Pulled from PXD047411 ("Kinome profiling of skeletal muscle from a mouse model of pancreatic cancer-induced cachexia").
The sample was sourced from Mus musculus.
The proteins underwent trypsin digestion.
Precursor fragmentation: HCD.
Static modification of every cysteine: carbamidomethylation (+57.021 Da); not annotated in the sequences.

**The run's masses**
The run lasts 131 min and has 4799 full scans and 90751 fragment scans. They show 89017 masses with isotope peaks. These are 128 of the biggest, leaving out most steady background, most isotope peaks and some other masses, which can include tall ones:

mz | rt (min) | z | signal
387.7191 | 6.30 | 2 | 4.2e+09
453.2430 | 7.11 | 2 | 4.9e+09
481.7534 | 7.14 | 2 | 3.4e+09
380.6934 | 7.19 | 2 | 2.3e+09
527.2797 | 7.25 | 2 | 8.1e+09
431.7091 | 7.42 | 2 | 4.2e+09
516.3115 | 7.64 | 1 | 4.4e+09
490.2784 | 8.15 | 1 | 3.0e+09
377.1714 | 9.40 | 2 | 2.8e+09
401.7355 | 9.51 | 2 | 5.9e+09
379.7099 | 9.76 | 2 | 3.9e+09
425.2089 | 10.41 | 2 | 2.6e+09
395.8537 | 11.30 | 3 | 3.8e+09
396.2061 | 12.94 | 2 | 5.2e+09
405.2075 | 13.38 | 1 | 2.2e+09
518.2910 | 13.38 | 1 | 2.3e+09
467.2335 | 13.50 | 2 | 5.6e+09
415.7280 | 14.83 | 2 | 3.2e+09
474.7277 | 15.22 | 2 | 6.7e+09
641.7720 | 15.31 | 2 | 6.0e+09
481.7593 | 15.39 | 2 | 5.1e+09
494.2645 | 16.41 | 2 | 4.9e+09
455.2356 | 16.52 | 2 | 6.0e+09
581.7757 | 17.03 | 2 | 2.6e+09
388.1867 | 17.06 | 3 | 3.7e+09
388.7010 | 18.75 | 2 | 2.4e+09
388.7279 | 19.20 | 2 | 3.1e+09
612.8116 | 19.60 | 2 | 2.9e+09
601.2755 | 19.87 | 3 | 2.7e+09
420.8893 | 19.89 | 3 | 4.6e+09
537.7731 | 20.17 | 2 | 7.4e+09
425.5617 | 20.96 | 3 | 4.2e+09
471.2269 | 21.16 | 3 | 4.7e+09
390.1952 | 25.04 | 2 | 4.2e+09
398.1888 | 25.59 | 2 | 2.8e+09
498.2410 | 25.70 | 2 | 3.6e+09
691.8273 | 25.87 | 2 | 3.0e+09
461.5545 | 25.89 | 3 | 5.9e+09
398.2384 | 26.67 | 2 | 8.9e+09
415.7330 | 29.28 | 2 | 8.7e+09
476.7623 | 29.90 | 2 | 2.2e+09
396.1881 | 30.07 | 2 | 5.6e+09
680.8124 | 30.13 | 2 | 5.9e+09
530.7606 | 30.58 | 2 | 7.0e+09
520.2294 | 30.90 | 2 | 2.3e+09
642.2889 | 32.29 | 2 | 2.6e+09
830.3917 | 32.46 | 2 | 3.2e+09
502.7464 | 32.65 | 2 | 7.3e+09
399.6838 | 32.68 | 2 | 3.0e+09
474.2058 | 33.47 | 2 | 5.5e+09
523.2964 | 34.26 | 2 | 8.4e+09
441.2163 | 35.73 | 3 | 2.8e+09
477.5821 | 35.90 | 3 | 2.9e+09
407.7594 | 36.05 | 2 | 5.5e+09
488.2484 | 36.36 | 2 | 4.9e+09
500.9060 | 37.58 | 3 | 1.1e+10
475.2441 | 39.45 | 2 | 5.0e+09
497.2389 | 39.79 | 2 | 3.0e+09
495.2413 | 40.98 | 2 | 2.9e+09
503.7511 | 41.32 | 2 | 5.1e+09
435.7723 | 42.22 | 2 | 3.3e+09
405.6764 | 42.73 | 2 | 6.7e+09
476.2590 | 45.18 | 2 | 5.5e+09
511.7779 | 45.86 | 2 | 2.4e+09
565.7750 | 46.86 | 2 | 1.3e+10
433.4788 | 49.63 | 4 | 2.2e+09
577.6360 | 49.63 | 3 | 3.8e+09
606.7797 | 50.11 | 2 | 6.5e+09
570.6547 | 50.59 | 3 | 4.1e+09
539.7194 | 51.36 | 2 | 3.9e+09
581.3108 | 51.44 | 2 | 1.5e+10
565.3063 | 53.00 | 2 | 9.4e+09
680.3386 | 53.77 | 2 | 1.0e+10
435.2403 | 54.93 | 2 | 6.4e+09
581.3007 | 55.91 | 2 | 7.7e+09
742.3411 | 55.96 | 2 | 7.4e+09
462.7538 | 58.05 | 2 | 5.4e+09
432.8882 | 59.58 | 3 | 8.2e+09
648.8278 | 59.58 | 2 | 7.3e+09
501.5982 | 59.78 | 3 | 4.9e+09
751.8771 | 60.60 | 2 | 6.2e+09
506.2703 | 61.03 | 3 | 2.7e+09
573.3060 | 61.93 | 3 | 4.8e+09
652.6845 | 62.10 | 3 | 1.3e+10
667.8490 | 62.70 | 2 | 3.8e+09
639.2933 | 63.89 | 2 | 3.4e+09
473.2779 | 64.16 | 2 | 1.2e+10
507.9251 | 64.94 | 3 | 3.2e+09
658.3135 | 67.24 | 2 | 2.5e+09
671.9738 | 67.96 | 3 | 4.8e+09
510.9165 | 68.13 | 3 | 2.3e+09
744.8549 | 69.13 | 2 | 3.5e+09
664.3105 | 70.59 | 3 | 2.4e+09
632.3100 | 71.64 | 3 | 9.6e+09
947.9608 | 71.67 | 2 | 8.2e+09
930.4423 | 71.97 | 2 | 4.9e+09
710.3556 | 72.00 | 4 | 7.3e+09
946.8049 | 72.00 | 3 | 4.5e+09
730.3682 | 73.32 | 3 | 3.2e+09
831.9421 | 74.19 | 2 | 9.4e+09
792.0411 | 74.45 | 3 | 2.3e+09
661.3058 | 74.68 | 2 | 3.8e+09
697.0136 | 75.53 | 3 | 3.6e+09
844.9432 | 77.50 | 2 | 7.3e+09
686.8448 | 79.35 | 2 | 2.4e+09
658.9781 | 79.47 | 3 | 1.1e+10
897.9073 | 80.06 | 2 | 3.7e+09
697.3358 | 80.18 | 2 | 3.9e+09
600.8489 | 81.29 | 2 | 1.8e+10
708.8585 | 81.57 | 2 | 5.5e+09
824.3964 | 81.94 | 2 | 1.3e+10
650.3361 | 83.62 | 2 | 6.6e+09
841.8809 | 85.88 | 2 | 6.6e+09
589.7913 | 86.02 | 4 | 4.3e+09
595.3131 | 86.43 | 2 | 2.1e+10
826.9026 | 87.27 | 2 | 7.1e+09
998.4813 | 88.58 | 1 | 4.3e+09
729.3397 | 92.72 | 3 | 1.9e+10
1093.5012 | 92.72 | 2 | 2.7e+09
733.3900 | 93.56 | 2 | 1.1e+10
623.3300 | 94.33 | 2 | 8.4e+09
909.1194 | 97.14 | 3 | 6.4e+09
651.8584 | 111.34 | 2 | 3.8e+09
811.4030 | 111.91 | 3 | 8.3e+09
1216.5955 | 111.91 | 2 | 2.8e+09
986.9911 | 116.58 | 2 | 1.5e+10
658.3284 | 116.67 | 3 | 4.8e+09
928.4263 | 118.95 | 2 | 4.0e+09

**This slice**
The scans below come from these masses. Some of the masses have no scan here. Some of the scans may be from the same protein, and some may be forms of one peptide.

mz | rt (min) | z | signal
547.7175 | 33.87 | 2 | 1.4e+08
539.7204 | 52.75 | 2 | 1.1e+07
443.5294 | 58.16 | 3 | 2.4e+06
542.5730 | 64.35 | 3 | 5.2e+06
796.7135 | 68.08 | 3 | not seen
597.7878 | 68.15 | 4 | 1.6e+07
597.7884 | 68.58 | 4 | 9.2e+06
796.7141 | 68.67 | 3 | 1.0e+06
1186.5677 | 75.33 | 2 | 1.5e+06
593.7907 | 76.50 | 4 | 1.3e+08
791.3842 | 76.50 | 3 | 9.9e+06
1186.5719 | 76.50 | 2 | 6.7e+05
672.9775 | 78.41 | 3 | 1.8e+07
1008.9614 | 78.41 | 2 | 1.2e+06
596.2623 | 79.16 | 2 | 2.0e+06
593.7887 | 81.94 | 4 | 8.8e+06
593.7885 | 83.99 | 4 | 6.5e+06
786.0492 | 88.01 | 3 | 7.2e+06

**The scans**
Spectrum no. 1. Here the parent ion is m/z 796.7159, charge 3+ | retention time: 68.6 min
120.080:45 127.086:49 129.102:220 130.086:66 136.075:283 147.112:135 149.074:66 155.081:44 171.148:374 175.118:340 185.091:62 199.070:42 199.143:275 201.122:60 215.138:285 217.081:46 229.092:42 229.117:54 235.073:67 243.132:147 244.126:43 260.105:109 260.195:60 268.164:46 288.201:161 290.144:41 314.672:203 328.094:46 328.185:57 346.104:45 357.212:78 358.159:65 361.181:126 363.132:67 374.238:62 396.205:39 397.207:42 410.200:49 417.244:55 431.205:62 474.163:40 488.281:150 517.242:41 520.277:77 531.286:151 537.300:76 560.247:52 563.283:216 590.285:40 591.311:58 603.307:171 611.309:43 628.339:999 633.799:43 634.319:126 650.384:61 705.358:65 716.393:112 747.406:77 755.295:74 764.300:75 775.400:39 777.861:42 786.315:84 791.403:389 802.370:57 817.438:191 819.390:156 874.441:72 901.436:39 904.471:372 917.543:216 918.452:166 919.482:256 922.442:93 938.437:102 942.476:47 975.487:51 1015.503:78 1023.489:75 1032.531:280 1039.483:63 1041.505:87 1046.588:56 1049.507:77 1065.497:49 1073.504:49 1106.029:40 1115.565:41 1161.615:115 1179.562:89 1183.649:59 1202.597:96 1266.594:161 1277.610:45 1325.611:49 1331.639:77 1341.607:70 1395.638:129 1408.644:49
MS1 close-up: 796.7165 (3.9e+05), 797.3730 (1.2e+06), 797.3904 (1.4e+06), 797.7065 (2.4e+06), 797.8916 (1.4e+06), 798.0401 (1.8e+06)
Likeliest peptide: IEDM[Oxidation]AM[Oxidation]MTHLHEPAVLYNLK
Conf.: 45%
Other possibilities: IEDM[Oxidation]AMM[Oxidation]THLHEPAVLYNLK [45%]; IEDMAM[Oxidation]M[Oxidation]THLHEPAVLYNLK [5%]
The site of the modification is ambiguous.
Source protein: Myosin-4 (Myh4, Q5SX39) (or a close relative)
What each peak is for the first candidate:
129.10,y1-H2O
130.09,y1-NH3
136.08,Y immonium
147.11,y1
215.14,a2
243.13,b2
260.20,y2
357.21,y3-NH3
358.16,b3
374.24,y3
520.28,y4-NH3
537.30,y4
650.38,y5
917.54,y8
942.48,y16^2
1041.51,y18-CH4SO^2
1046.59,y9
1073.50,y18^2
1183.65,y10
Looks chimeric with: VVESM[Oxidation]QSTLDAEIR/2 at m/z 797.39, with y1 175.12, b2 199.14, y2 288.20, b3 328.19, y3 417.24, y4 488.28, y5 603.31, y6 716.39, y7 817.44, y8 904.47, y9 1032.53, y10 1179.56, y11 1266.59, y12 1395.64

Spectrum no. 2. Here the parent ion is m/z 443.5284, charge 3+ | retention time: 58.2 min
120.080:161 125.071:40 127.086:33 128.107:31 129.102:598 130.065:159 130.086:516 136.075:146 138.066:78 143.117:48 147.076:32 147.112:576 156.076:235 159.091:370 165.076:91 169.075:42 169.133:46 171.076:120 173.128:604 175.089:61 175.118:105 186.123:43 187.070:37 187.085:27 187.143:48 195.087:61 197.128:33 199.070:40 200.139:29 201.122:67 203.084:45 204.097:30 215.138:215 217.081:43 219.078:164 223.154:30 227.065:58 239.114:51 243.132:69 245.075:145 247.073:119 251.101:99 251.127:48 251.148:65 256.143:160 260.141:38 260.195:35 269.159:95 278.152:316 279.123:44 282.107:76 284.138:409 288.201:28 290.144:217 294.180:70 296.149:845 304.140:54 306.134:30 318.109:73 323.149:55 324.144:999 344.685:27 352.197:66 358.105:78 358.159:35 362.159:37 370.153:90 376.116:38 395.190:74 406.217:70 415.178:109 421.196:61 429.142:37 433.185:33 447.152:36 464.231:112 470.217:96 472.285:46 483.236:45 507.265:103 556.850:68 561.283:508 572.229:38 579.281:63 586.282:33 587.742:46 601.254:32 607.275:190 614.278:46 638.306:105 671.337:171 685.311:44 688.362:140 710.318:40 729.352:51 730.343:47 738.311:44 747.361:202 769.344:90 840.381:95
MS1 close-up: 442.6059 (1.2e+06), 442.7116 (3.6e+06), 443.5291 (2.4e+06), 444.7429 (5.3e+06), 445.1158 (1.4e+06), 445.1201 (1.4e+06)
Likeliest peptide: IEDMAMMTHLH
Conf.: 90%
Source protein: Myosin-4 (Myh4, Q5SX39) (or a close relative)
What each peak is:
138.07,y1-H2O
156.08,y1
215.14,a2
243.13,b2
251.15,y2-H2O
269.16,y2
358.16,b3
406.22,y3
507.27,y4
638.31,y5
769.34,y6
840.38,y7

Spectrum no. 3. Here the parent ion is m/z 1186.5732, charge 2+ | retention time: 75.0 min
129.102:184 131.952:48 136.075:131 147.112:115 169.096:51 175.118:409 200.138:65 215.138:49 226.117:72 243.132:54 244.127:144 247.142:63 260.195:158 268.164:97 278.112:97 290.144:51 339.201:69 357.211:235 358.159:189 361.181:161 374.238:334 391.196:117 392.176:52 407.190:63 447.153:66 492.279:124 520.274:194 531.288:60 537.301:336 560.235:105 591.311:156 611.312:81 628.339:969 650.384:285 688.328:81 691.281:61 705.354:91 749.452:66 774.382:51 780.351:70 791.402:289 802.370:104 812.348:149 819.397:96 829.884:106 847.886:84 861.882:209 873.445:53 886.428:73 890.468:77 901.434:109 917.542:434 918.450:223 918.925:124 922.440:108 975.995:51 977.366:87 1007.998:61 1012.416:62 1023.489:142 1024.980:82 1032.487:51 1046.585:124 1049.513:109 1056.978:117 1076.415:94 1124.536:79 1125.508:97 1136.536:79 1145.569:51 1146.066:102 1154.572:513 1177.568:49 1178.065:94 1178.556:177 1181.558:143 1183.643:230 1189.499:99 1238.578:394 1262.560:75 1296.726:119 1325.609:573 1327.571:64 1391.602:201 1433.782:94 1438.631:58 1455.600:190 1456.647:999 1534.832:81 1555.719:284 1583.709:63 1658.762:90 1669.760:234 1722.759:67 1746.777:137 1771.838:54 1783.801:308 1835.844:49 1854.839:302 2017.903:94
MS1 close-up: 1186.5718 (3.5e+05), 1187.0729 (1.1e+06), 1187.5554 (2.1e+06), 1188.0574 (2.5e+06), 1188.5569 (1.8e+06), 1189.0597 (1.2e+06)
Likeliest peptide: IEDMAMM[Oxidation]THLHEPAVLYNLK
Conf.: 90%
Other possibilities: IEDMAM[Oxidation]MTHLHEPAVLYNLK [5%]
The site of the modification is ambiguous.
Source protein: Myosin-4 (Myh4, Q5SX39) (or a close relative)
What each peak is for the first candidate:
129.10,y1-H2O
136.08,Y immonium
147.11,y1
215.14,a2
243.13,b2
260.20,y2
268.16,int(PAV)
357.21,y3-NH3
358.16,b3
374.24,y3
391.20,int(LYN)
447.15,int(EDMA)
520.27,y4-NH3
537.30,y4
560.24,b5
650.38,y5
691.28,b6
749.45,y6
812.35,b14^2
861.88,b15^2
917.54,y8
976.00,y17-CH4SO^2
1008.00,y17^2
1012.42,b9-CH4SO
1046.59,y9
1056.98,b18^2
1076.42,b9
1125.51,b10-CH4SO
1154.57,precursor-CH4SO^2
1177.57,precursor-H2O^2
1178.07,precursor-NH3^2
1183.64,y10
1189.50,b10
1262.56,b11-CH4SO
1296.73,y11
1391.60,b12-CH4SO
1433.78,y12
1455.60,b12
1534.83,y13
1658.76,b15-CH4SO
1722.76,b15
1771.84,b16-CH4SO
1835.84,b16
Looks chimeric with: KDLYANNVMSGGTTMYPGIADR/2 at m/z 1187.56, with y1 175.12, b2 244.13, y2 290.14, y3 361.18, y5 531.29, b5 591.31, y6 628.34, b6 705.35, y7 791.40, b7 819.40, y8 922.44, y9 1023.49, y10 1124.54, b10 1136.54, y11 1181.56, y12 1238.58, y13 1325.61, y14 1456.65, y15 1555.72, b15 1583.71, y16 1669.76, b16 1746.78, y17 1783.80, y18 1854.84, y19 2017.90

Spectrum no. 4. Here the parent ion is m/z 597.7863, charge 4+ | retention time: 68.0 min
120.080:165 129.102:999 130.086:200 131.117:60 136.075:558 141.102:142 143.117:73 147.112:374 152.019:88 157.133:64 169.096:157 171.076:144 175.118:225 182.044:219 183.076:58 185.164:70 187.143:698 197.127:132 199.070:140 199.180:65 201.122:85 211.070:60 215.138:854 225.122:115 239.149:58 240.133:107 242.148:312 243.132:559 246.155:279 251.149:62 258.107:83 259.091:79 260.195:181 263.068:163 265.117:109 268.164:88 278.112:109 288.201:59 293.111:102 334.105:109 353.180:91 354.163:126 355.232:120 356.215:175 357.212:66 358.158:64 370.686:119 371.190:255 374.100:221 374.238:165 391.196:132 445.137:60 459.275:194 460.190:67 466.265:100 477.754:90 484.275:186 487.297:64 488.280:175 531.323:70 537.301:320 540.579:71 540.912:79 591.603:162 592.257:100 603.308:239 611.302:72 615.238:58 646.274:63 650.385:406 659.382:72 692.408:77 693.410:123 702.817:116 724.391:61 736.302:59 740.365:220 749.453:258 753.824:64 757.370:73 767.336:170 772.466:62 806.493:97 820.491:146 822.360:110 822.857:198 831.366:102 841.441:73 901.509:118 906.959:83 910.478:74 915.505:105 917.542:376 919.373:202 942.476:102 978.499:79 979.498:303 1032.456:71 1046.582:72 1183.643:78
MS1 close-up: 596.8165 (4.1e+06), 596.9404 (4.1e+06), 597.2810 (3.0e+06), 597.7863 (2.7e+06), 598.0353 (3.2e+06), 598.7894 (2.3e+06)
Relative to scan 3, this peptide measures about 15.98 Da heavier. The peaks in common include scan 3's y2, y3, y4, y5, y6, y8, y9 and y10.
Likeliest peptide: IEDM[Oxidation]AMM[Oxidation]THLHEPAVLYNLK
Conf.: 80%
Other possibilities: IEDM[Oxidation]AM[Oxidation]MTHLHEPAVLYNLK [15%]
The site of the modification is ambiguous.
Source protein: Myosin-4 (Myh4, Q5SX39) (or a close relative)
What each peak is for the first candidate:
129.10,y1-H2O
130.09,y1-NH3
136.08,Y immonium
147.11,y1
215.14,a2
225.12,b2-H2O
243.13,b2
260.20,y2
268.16,int(PAV)
334.11,int(DM[Oxidation]A)
357.21,y3-NH3
358.16,b3
374.24,y3
391.20,int(LYN)
459.28,y8^2
537.30,y4
650.39,y5
736.30,b12^2
749.45,y6
820.49,y7
841.44,y14^2
906.96,y15^2
910.48,y16-CH4SO^2
917.54,y8
942.48,y16^2
1046.58,y9
1183.64,y10

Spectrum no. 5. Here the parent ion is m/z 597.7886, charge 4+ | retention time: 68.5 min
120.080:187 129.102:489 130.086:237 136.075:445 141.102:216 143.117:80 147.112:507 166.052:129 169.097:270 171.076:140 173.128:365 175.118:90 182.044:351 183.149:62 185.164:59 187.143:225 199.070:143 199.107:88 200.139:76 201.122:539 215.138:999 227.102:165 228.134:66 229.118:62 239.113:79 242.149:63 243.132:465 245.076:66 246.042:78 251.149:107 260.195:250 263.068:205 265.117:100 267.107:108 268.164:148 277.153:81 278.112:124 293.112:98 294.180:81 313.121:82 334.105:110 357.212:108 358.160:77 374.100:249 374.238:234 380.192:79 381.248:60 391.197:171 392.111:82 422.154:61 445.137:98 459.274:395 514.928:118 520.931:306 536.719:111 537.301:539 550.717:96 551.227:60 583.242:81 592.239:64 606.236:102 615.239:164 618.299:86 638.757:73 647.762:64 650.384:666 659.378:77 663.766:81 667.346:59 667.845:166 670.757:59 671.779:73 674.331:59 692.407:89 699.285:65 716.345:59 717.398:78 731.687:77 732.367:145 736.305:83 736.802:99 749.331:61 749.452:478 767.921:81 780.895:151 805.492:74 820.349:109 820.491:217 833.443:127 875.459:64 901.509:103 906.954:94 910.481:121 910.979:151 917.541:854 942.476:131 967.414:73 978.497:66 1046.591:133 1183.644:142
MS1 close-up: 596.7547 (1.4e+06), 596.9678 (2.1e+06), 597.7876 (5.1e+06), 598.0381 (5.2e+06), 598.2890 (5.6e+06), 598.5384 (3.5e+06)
Against scan 3, the neutral mass is about 15.99 Da heavier. Shared peaks include that scan's y2, y3, y4, y5, y6, y8, y9 and y10. Moved by the same mass, divided by the ion's charge: that scan's b14^2 to 820.35.
Likeliest peptide: IEDM[Oxidation]AM[Oxidation]MTHLHEPAVLYNLK
Conf.: 90%
Other possibilities: IEDM[Oxidation]AMM[Oxidation]THLHEPAVLYNLK [10%]
The site of the modification is ambiguous.
Source protein: Myosin-4 (Myh4, Q5SX39) (or a close relative)
What each peak is for the first candidate:
129.10,y1-H2O
130.09,y1-NH3
136.08,Y immonium
141.10,int(PA-CO)
147.11,y1
169.10,int(PA)
199.11,int(EP-CO)
200.14,int(NL-CO)
215.14,a2
227.10,int(EP)
228.13,int(NL)
239.11,int(TH)
243.13,b2
245.08,int(ED)
251.15,int(HL)
260.20,y2
263.07,int(DM[Oxidation])
267.11,int(HE)
268.16,int(PAV)
277.15,int(LY)
278.11,int(YN)
334.11,int(DM[Oxidation]A)
357.21,y3-NH3
358.16,b3
374.10,int(EDM[Oxidation]-H2O)
374.24,y3
380.19,int(LHE)
381.25,int(PAVL)
391.20,int(LYN)
392.11,int(EDM[Oxidation])
459.27,y8^2
537.30,y4
650.38,y5
671.78,b11^2
717.40,y12^2
736.31,b12^2
736.80,b12^2+i
749.45,y6
767.92,y13^2
820.35,b14^2
820.49,y7
833.44,y14^2
906.95,y15^2
910.48,y16-CH4SO^2
910.98,y16-CH4SO^2+i
917.54,y8
942.48,y16^2
1046.59,y9
1183.64,y10

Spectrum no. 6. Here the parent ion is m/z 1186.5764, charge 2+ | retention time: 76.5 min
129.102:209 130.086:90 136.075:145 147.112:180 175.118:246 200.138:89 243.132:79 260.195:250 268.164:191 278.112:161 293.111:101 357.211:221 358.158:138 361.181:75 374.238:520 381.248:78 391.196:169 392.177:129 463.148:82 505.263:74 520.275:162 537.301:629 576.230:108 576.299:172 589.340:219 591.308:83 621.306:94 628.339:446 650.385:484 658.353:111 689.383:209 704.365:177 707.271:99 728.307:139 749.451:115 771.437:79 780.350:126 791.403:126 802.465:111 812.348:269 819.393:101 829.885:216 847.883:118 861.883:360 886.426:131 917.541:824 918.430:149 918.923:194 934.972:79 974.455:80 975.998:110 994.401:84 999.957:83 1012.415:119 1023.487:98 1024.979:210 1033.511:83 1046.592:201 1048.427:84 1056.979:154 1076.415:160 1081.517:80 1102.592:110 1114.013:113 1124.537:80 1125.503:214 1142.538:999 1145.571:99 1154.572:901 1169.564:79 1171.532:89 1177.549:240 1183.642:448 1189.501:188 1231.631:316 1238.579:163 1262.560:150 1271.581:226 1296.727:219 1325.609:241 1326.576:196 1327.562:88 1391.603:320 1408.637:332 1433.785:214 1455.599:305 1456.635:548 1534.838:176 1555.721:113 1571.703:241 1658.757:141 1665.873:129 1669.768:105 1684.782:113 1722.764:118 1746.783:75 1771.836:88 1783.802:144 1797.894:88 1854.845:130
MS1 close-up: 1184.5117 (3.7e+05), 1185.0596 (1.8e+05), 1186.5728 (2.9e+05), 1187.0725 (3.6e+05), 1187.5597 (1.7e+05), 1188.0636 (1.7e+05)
The same precursor as scan 3. A modification may sit on another residue here, which would move the fragments between the two sites. Shared peaks include that scan's y5, y6, y8, y9, y10, y11, y12 and y13.
Likeliest peptide: IEDM[Oxidation]AMMTHLHEPAVLYNLK
Conf.: 95%
Source protein: Myosin-4 (Myh4, Q5SX39) (or a close relative)
What each peak is:
129.10,y1-H2O
130.09,y1-NH3
136.08,Y immonium
147.11,y1
243.13,b2
260.20,y2
268.16,int(PAV)
278.11,int(YN)
357.21,y3-NH3
358.16,b3
374.24,y3
381.25,int(PAVL)
391.20,int(LYN)
463.15,int(EDM[Oxidation]A)
520.28,y4-NH3
537.30,y4
576.23,b5
650.39,y5
658.35,int(PAVLYN)
707.27,b6
728.31,b12^2
749.45,y6
812.35,b14^2
861.88,b15^2
917.54,y8
918.43,b16^2
918.92,b16^2+i
999.96,b17^2
1012.42,b9-CH4SO
1046.59,y9
1048.43,a9
1056.98,b18^2
1076.42,b9
1125.50,b10-CH4SO
1154.57,precursor-CH4SO^2
1183.64,y10
1189.50,b10
1262.56,b11-CH4SO
1296.73,y11
1391.60,b12-CH4SO
1433.79,y12
1455.60,b12
1534.84,y13
1658.76,b15-CH4SO
1665.87,y14
1722.76,b15
1771.84,b16-CH4SO

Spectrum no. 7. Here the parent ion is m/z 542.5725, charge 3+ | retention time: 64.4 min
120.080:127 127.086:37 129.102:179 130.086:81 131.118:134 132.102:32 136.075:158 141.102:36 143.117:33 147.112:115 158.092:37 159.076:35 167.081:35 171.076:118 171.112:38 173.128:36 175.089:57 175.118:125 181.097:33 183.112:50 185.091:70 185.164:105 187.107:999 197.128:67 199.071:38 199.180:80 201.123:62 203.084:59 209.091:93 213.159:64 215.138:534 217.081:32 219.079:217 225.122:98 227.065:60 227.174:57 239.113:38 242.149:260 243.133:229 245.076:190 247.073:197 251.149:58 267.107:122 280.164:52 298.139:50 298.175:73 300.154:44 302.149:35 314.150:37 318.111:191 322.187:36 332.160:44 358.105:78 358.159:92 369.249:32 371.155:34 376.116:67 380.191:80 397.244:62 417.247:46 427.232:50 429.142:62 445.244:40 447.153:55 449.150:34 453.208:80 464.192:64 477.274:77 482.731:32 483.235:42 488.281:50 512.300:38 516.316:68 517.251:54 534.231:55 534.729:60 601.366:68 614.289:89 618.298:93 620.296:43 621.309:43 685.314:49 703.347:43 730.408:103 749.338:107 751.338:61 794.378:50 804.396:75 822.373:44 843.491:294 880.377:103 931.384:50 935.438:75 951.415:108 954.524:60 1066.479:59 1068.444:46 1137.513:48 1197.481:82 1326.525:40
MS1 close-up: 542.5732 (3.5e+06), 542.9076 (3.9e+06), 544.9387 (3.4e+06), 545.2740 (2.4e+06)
Compared with scan 2, the neutral mass is about 297.13 Da heavier. The peaks in common include scan 2's b2 and b3. Shifted by that mass: that scan's y1 to 453.21 (y4 here), y3 to 703.35 (y6 here), y4 to 804.40 (y7 here), y5 to 935.44 (y8 here), y6 to 1066.48 (y9 here).
Likeliest peptide: IEDMAMMTHLHEPA
Conf.: 99%
Source protein: Myosin-4 (Myh4, Q5SX39) (or a close relative)
What each peak is:
187.11,y2
215.14,a2
225.12,b2-H2O
243.13,b2
298.14,y3-H2O
318.11,int(DMA)
358.11,int(EDM-H2O)
358.16,b3
376.12,int(EDM)
380.19,int(LHE)
447.15,int(EDMA)
449.15,int(DMAM)
453.21,y4
483.24,int(MTHL)
517.25,int(HLHE)
703.35,y6
804.40,y7
935.44,y8
1066.48,y9
1137.51,y10

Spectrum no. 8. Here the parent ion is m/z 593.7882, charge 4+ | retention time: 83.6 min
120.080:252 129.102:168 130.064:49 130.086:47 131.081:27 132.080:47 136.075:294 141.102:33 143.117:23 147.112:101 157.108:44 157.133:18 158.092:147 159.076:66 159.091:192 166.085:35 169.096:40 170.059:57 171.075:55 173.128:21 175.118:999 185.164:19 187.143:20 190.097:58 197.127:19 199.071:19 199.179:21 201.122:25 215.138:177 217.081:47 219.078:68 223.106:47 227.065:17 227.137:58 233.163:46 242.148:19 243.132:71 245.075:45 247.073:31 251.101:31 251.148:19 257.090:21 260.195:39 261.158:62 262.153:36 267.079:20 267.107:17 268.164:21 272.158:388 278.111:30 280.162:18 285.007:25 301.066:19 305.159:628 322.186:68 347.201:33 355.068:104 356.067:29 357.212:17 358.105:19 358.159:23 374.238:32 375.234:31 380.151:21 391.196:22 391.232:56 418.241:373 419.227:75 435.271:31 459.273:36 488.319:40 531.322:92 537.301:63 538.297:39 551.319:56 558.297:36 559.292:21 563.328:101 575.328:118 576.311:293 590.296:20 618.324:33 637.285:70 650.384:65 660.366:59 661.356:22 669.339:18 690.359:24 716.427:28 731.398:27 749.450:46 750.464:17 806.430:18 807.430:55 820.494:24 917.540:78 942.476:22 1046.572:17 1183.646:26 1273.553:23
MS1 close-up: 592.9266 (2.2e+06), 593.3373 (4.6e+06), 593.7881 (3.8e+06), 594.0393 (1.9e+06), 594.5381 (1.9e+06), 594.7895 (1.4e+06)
Likeliest peptide: IEDMAMM[Oxidation]THLHEPAVLYNLK
Conf.: 45%
Other possibilities: IEDMAM[Oxidation]MTHLHEPAVLYNLK [45%]; IEDM[Oxidation]AMMTHLHEPAVLYNLK [5%]
The site of the modification is ambiguous.
Source protein: Myosin-4 (Myh4, Q5SX39) (or a close relative)
What each peak is for the first candidate:
129.10,y1-H2O
130.09,y1-NH3
136.08,Y immonium
147.11,y1
215.14,a2
243.13,b2
260.20,y2
357.21,y3-NH3
358.16,b3
374.24,y3
375.23,y6^2
459.27,y8^2
537.30,y4
650.38,y5
749.45,y6
820.49,y7
917.54,y8
942.48,y16^2
1183.65,y10

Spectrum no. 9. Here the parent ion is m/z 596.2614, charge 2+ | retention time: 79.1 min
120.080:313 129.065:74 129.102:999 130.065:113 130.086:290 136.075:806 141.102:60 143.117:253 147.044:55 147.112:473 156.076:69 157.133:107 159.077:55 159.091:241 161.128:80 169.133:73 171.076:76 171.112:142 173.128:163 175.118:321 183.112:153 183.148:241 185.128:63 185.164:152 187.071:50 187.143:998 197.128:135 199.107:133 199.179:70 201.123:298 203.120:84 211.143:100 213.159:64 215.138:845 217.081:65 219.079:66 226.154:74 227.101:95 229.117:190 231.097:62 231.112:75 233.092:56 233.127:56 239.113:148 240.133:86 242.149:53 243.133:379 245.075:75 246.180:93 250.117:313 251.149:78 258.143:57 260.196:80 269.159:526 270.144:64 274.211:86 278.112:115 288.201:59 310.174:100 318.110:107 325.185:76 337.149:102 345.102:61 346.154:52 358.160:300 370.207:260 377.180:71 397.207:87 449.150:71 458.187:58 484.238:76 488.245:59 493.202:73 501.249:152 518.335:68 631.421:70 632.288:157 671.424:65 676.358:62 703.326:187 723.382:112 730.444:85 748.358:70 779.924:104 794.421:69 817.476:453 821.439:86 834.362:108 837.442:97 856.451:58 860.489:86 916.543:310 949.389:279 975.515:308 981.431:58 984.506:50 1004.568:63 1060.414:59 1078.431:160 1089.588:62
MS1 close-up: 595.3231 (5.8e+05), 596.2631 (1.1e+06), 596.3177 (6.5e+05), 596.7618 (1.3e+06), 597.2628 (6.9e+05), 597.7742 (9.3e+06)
Likeliest peptide: IEDMAMMTHL
Conf.: 50%
Other possibilities: LEDMAMMTHL [50%]
Mass alone cannot separate the I and L versions.
Source protein: Myosin-4 (Myh4, Q5SX39) (or a close relative)
What each peak is for the first candidate:
215.14,a2
243.13,b2
251.15,y2-H2O
269.16,y2
318.11,int(DMA)
358.16,b3
370.21,y3
449.15,int(DMAM)
501.25,y4
632.29,y5
703.33,y6
834.36,y7
949.39,y8
1060.41,b9
1078.43,y9

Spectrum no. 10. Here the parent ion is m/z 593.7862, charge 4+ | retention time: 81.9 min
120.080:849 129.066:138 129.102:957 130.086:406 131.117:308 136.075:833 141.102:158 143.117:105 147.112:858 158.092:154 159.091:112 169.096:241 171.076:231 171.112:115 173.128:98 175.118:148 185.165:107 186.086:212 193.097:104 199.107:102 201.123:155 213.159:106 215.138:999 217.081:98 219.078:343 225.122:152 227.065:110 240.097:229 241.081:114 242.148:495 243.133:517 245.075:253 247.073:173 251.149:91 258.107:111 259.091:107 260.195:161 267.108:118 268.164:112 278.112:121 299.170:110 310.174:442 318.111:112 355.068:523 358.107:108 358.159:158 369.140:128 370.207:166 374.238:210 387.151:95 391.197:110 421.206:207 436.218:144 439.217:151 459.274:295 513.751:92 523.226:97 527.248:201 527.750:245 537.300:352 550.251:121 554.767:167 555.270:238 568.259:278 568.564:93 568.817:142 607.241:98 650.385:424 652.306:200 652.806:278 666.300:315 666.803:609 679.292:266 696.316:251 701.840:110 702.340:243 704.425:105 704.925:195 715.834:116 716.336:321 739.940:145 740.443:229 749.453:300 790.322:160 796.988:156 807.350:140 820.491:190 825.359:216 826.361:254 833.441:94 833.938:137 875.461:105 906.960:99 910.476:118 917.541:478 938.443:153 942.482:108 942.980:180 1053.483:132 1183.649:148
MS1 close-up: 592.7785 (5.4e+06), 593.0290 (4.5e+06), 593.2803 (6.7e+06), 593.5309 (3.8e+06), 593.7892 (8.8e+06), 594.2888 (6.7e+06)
The same neutral mass as scan 3, in a different charge state, but 7 min later. A modification may sit on another residue here, which would move the fragments between the two sites. Shared peaks include that scan's y1, y2, y3, y4, y5, y6, y8 and y10.
Likeliest peptide: IEDMAM[Oxidation]MTHLHEPAVLYNLK
Conf.: 85%
Other possibilities: IEDMAMM[Oxidation]THLHEPAVLYNLK [10%]
The site of the modification is ambiguous.
Source protein: Myosin-4 (Myh4, Q5SX39) (or a close relative)
What each peak is for the first candidate:
129.10,y1-H2O
130.09,y1-NH3
136.08,Y immonium
147.11,y1
215.14,a2
225.12,b2-H2O
243.13,b2
260.20,y2
268.16,int(PAV)
318.11,int(DMA)
358.16,b3
374.24,y3
391.20,int(LYN)
459.27,y8^2
537.30,y4
650.39,y5
749.45,y6
820.49,y7
833.44,y14^2
833.94,y14^2+i
906.96,y15^2
910.48,y16-CH4SO^2
917.54,y8
942.48,y16^2
942.98,y16^2+i
1183.65,y10

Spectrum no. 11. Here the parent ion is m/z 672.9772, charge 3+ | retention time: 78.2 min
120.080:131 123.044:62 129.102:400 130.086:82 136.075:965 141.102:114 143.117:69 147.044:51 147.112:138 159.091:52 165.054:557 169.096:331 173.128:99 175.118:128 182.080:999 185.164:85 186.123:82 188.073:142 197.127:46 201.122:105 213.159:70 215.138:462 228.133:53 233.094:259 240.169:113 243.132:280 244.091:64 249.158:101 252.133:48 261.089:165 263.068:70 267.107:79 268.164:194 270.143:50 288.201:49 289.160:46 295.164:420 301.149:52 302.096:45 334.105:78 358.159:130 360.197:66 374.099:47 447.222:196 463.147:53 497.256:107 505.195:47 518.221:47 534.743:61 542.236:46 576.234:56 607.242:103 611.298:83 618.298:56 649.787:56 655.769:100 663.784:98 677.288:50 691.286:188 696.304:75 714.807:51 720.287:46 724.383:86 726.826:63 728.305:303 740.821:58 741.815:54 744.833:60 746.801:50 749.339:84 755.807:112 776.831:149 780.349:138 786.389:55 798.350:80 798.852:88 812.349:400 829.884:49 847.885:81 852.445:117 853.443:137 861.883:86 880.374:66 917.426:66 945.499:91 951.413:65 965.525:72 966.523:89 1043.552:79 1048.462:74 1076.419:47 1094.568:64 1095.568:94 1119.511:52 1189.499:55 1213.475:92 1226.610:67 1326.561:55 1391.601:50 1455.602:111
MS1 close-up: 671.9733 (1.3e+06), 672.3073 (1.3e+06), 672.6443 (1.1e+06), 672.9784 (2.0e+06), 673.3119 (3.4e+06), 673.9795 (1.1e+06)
Relative to scan 3, the neutral mass is about 355.22 Da lighter. Shared peaks include that scan's b2, b3, b9, b10, b12, b14^2 and b15^2. Moved by the same mass: that scan's y4 to 182.08 (y1 here), y5 to 295.16 (y2 here).
Likeliest peptide: IEDM[Oxidation]AMMTHLHEPAVLY
Conf.: 80%
Other possibilities: IEDMAMM[Oxidation]THLHEPAVLY [15%]
The site of the modification is ambiguous.
Source protein: Myosin-4 (Myh4, Q5SX39) (or a close relative)
What each peak is for the first candidate:
136.08,Y immonium
182.08,y1
215.14,a2
243.13,b2
268.16,int(PAV)
295.16,y2
334.11,int(DM[Oxidation]A)
358.16,b3
463.15,int(EDM[Oxidation]A)
505.20,b4
576.23,b5
663.78,b11^2
728.31,b12^2
776.83,b13^2
812.35,b14^2
861.88,b15^2
1076.42,b9
1189.50,b10
1326.56,b11
1391.60,b12-CH4SO
1455.60,b12

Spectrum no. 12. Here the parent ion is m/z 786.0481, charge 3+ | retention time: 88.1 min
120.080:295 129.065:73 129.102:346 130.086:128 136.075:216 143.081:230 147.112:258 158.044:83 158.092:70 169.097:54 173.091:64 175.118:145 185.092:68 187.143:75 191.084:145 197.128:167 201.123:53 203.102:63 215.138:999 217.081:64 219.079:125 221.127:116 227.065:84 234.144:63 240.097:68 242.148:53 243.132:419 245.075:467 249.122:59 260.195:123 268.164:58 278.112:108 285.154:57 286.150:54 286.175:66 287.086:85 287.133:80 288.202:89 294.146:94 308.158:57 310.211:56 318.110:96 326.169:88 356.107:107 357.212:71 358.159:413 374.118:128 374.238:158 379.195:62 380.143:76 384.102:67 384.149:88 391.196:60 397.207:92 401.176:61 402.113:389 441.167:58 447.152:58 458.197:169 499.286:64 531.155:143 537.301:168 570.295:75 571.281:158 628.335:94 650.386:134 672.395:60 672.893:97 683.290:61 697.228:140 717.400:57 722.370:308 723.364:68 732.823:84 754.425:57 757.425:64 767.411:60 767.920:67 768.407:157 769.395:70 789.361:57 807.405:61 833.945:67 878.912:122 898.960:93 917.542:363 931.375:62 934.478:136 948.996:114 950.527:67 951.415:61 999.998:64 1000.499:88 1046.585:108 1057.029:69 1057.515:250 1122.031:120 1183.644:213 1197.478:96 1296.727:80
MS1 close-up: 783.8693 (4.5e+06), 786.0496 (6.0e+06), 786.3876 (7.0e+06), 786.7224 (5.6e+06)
Compared with scan 10, the neutral mass is about 15.99 Da lighter. The peaks in common include scan 10's b3, y1, y2, y3, y4, y5, y8 and y10. Shifted by that mass, divided by the ion's charge: that scan's y15^2 to 898.96, y16^2 to 934.48.
Likeliest peptide: IEDMAMMTHLHEPAVLYNLK
Conf.: 99%
Source protein: Myosin-4 (Myh4, Q5SX39) (or a close relative)
What each peak is:
129.10,y1-H2O
130.09,y1-NH3
136.08,Y immonium
147.11,y1
215.14,a2
243.13,b2
260.20,y2
268.16,int(PAV)
318.11,int(DMA)
357.21,y3-NH3
358.16,b3
374.24,y3
391.20,int(LYN)
397.21,int(EPAV)
447.15,int(EDMA)
537.30,y4
650.39,y5
717.40,y12^2
767.92,y13^2
898.96,y15^2
917.54,y8
934.48,y16^2
1000.00,y17^2
1000.50,y17^2+i
1046.59,y9
1057.52,y18^2
1122.03,y19^2
1183.64,y10
1296.73,y11

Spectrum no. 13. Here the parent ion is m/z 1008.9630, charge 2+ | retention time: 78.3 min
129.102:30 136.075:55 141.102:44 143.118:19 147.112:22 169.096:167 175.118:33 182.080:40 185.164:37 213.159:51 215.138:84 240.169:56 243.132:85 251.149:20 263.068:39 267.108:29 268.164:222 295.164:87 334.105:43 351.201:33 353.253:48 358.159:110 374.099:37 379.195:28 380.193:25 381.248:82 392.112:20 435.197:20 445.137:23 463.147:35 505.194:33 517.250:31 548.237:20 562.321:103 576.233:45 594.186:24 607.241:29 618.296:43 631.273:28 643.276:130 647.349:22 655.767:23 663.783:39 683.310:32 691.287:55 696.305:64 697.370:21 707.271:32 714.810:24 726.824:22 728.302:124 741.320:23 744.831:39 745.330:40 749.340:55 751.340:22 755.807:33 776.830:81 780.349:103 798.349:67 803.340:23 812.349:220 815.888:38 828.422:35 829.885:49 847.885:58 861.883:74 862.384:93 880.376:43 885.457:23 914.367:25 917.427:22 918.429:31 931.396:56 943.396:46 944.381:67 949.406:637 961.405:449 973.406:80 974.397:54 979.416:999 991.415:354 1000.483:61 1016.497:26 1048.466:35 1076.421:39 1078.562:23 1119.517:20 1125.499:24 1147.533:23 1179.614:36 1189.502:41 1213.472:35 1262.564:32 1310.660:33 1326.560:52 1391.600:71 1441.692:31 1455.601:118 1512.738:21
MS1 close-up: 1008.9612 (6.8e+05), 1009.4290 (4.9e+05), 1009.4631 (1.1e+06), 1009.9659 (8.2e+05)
Against scan 3, the neutral mass is about 355.22 Da lighter. The peaks in common include that scan's b2, b3, b9, b10, b12, b14^2 and b15^2. Moved by the same mass: that scan's y4 to 182.08 (y1 here), y5 to 295.16 (y2 here), y8 to 562.32 (y5 here), y10 to 828.42 (y7 here), y12 to 1078.56 (y9 here).
Likeliest peptide: IEDM[Oxidation]AMMTHLHEPAVLY
Conf.: 99%
Source protein: Myosin-4 (Myh4, Q5SX39) (or a close relative)
What each peak is:
136.08,Y immonium
182.08,y1
215.14,a2
243.13,b2
268.16,int(PAV)
295.16,y2
334.11,int(DM[Oxidation]A)
358.16,b3
374.10,int(EDM[Oxidation]-H2O)
380.19,int(LHE)
381.25,int(PAVL)
392.11,int(EDM[Oxidation])
435.20,int(HEPA)
463.15,int(EDM[Oxidation]A)
505.19,b4
517.25,int(HLHE)
548.24,a5
562.32,y5
576.23,b5
643.28,b6-CH4SO
663.78,b11^2
707.27,b6
728.30,b12^2
776.83,b13^2
803.34,b14-H2O^2
812.35,b14^2
828.42,y7
861.88,b15^2
862.38,b15^2+i
918.43,b16^2
1076.42,b9
1078.56,y9
1125.50,b10-CH4SO
1179.61,y10
1189.50,b10
1262.56,b11-CH4SO
1310.66,y11
1326.56,b11
1391.60,b12-CH4SO
1441.69,y12
1455.60,b12
1512.74,y13

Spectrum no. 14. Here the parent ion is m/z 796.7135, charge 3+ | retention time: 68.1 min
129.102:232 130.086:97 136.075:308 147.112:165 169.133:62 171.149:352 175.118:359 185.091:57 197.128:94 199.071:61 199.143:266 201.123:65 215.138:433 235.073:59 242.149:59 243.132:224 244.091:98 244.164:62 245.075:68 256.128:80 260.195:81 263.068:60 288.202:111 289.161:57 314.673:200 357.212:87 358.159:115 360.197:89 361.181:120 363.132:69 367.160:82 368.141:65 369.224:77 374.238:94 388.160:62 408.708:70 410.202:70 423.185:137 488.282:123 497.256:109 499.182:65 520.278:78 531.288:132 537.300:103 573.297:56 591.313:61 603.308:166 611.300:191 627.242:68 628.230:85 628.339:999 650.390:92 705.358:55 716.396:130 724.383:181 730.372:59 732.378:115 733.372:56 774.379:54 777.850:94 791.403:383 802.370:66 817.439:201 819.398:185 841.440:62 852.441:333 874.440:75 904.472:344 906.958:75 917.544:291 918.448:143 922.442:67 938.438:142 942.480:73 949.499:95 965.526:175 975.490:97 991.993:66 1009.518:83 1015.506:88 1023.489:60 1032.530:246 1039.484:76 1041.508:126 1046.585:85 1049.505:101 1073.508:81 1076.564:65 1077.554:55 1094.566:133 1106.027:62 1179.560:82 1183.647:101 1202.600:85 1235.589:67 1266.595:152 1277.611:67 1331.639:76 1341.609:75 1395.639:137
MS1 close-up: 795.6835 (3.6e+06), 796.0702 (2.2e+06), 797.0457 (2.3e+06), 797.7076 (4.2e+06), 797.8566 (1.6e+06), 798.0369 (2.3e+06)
The same neutral mass as scan 5, at another charge and at about the same time. A modification may sit on another residue here, which would move the fragments between the two sites. The peaks in common include that scan's y3, y4, y5, y8, y9, y10, y15^2 and y16^2.
Likeliest peptide: IEDM[Oxidation]AMM[Oxidation]THLHEPAVLYNLK
Conf.: 85%
Other possibilities: IEDM[Oxidation]AM[Oxidation]MTHLHEPAVLYNLK [10%]
The site of the modification is ambiguous.
Source protein: Myosin-4 (Myh4, Q5SX39) (or a close relative)
What each peak is for the first candidate:
129.10,y1-H2O
130.09,y1-NH3
136.08,Y immonium
147.11,y1
215.14,a2
243.13,b2
260.20,y2
357.21,y3-NH3
358.16,b3
374.24,y3
520.28,y4-NH3
537.30,y4
650.39,y5
841.44,y14^2
906.96,y15^2
917.54,y8
942.48,y16^2
1041.51,y18-CH4SO^2
1046.59,y9
1073.51,y18^2
1183.65,y10
Looks chimeric with: VVESM[Oxidation]QSTLDAEIR/2 at m/z 797.39, with y1 175.12, b2 199.14, y2 288.20, y4 488.28, y5 603.31, y6 716.40, y7 817.44, y8 904.47, y9 1032.53, y10 1179.56, y11 1266.60, y12 1395.64

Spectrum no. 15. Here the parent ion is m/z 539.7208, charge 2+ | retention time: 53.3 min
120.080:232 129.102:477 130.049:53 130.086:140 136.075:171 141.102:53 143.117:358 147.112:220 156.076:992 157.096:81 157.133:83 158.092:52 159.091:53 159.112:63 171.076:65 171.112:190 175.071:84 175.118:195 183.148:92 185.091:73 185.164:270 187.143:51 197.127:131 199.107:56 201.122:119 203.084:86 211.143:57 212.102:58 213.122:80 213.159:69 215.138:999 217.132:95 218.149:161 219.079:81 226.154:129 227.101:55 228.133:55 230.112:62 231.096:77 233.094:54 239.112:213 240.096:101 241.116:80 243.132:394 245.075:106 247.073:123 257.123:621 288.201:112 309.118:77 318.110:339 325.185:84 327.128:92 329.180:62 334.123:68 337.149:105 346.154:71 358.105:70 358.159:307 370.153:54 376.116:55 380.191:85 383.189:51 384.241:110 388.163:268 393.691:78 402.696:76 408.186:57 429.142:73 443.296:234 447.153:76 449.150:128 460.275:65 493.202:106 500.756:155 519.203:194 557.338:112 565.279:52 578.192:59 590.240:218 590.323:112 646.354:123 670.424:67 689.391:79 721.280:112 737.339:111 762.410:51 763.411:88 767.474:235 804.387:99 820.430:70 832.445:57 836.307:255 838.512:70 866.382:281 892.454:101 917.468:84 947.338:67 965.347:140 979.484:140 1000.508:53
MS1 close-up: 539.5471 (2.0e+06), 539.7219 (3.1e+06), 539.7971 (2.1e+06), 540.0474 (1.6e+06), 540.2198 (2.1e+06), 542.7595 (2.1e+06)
Likeliest peptide: IEDMAMMTH
Conf.: 50%
Other possibilities: LEDMAMMTH [50%]
Mass alone cannot separate the I and L versions.
Source protein: Myosin-4 (Myh4, Q5SX39) (or a close relative)
What each peak is for the first candidate:
156.08,y1
215.14,a2
239.11,y2-H2O
243.13,b2
257.12,y2
318.11,int(DMA)
334.12,int(MAM)
358.11,int(EDM-H2O)
358.16,b3
370.15,y3-H2O
376.12,int(EDM)
388.16,y3
447.15,int(EDMA)
449.15,int(DMAM)
519.20,y4
590.24,y5
721.28,y6
836.31,y7
947.34,y8-H2O
965.35,y8

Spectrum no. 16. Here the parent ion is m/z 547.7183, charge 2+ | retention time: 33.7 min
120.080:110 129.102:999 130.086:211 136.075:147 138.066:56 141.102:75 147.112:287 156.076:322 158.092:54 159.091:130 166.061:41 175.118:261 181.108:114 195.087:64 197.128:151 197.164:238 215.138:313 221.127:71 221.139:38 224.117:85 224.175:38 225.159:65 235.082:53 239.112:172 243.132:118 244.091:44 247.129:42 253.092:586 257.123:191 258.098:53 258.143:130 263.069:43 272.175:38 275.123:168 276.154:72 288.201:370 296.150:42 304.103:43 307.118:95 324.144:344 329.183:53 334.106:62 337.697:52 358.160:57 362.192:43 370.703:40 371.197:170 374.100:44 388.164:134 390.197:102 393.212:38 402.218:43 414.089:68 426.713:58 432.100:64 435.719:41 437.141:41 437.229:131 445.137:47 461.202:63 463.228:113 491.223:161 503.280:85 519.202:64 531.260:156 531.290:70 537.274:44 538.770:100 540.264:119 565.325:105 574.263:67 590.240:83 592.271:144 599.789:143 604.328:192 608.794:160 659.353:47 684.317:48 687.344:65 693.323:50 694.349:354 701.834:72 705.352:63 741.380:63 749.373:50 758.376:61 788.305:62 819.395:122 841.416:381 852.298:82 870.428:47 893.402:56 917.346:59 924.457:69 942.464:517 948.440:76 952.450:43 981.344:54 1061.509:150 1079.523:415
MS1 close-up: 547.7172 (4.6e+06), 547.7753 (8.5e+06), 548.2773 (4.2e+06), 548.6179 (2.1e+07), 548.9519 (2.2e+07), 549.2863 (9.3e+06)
Likeliest peptide: IEDM[Oxidation]AMMTH
Conf.: 45%
Other possibilities: LEDM[Oxidation]AMMTH [45%]
Mass alone cannot separate the I and L versions.
Source protein: Myosin-4 (Myh4, Q5SX39) (or a close relative)
What each peak is for the first candidate:
138.07,y1-H2O
156.08,y1
215.14,a2
239.11,y2-H2O
243.13,b2
257.12,y2
358.16,b3
388.16,y3
519.20,y4
590.24,y5
788.31,y7-CH4SO
852.30,y7
917.35,y8-CH4SO
981.34,y8

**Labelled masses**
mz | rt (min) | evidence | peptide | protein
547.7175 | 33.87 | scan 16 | IEDM[Oxidation]AMMTH (I or L uncertain) | Myh4 (or a close relative)
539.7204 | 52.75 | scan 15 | IEDMAMMTH (I or L uncertain) | Myh4 (or a close relative)
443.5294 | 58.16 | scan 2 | IEDMAMMTHLH | Myh4 (or a close relative)
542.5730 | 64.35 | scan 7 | IEDMAMMTHLHEPA | Myh4 (or a close relative)
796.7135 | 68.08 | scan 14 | IEDM[Oxidation]AMM[Oxidation]THLHEPAVLYNLK (site uncertain) | Myh4 (or a close relative)
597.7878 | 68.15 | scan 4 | IEDM[Oxidation]AMM[Oxidation]THLHEPAVLYNLK (site uncertain) | Myh4 (or a close relative)
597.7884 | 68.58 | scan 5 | IEDM[Oxidation]AM[Oxidation]MTHLHEPAVLYNLK (site uncertain) | Myh4 (or a close relative)
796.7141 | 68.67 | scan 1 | IEDM[Oxidation]AM[Oxidation]MTHLHEPAVLYNLK (site uncertain) | Myh4 (or a close relative)
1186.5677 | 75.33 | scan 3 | IEDMAMM[Oxidation]THLHEPAVLYNLK (site uncertain) | Myh4 (or a close relative)
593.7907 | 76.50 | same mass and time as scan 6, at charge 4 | IEDM[Oxidation]AMMTHLHEPAVLYNLK | Myh4 (or a close relative)
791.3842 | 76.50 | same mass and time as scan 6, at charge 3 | IEDM[Oxidation]AMMTHLHEPAVLYNLK | Myh4 (or a close relative)
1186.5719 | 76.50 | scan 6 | IEDM[Oxidation]AMMTHLHEPAVLYNLK | Myh4 (or a close relative)
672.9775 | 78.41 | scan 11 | IEDM[Oxidation]AMMTHLHEPAVLY (site uncertain) | Myh4 (or a close relative)
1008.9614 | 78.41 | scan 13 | IEDM[Oxidation]AMMTHLHEPAVLY | Myh4 (or a close relative)
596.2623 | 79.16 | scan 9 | IEDMAMMTHL (I or L uncertain) | Myh4 (or a close relative)
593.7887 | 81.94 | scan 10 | IEDMAM[Oxidation]MTHLHEPAVLYNLK (site uncertain) | Myh4 (or a close relative)
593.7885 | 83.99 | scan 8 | IEDMAMM[Oxidation]THLHEPAVLYNLK (site uncertain) | Myh4 (or a close relative)
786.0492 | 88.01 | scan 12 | IEDMAMMTHLHEPAVLYNLK | Myh4 (or a close relative)

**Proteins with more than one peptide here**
- Scans 1, 2, 3, 4, 5, 6, 7, 8, 9, 10, 11, 12, 13, 14, 15 and 16: 6 peptides of Myosin-4 (Myh4, Q5SX39). These scans cover residues 88-107 of its 1939 residues. Each could also come from a close relative.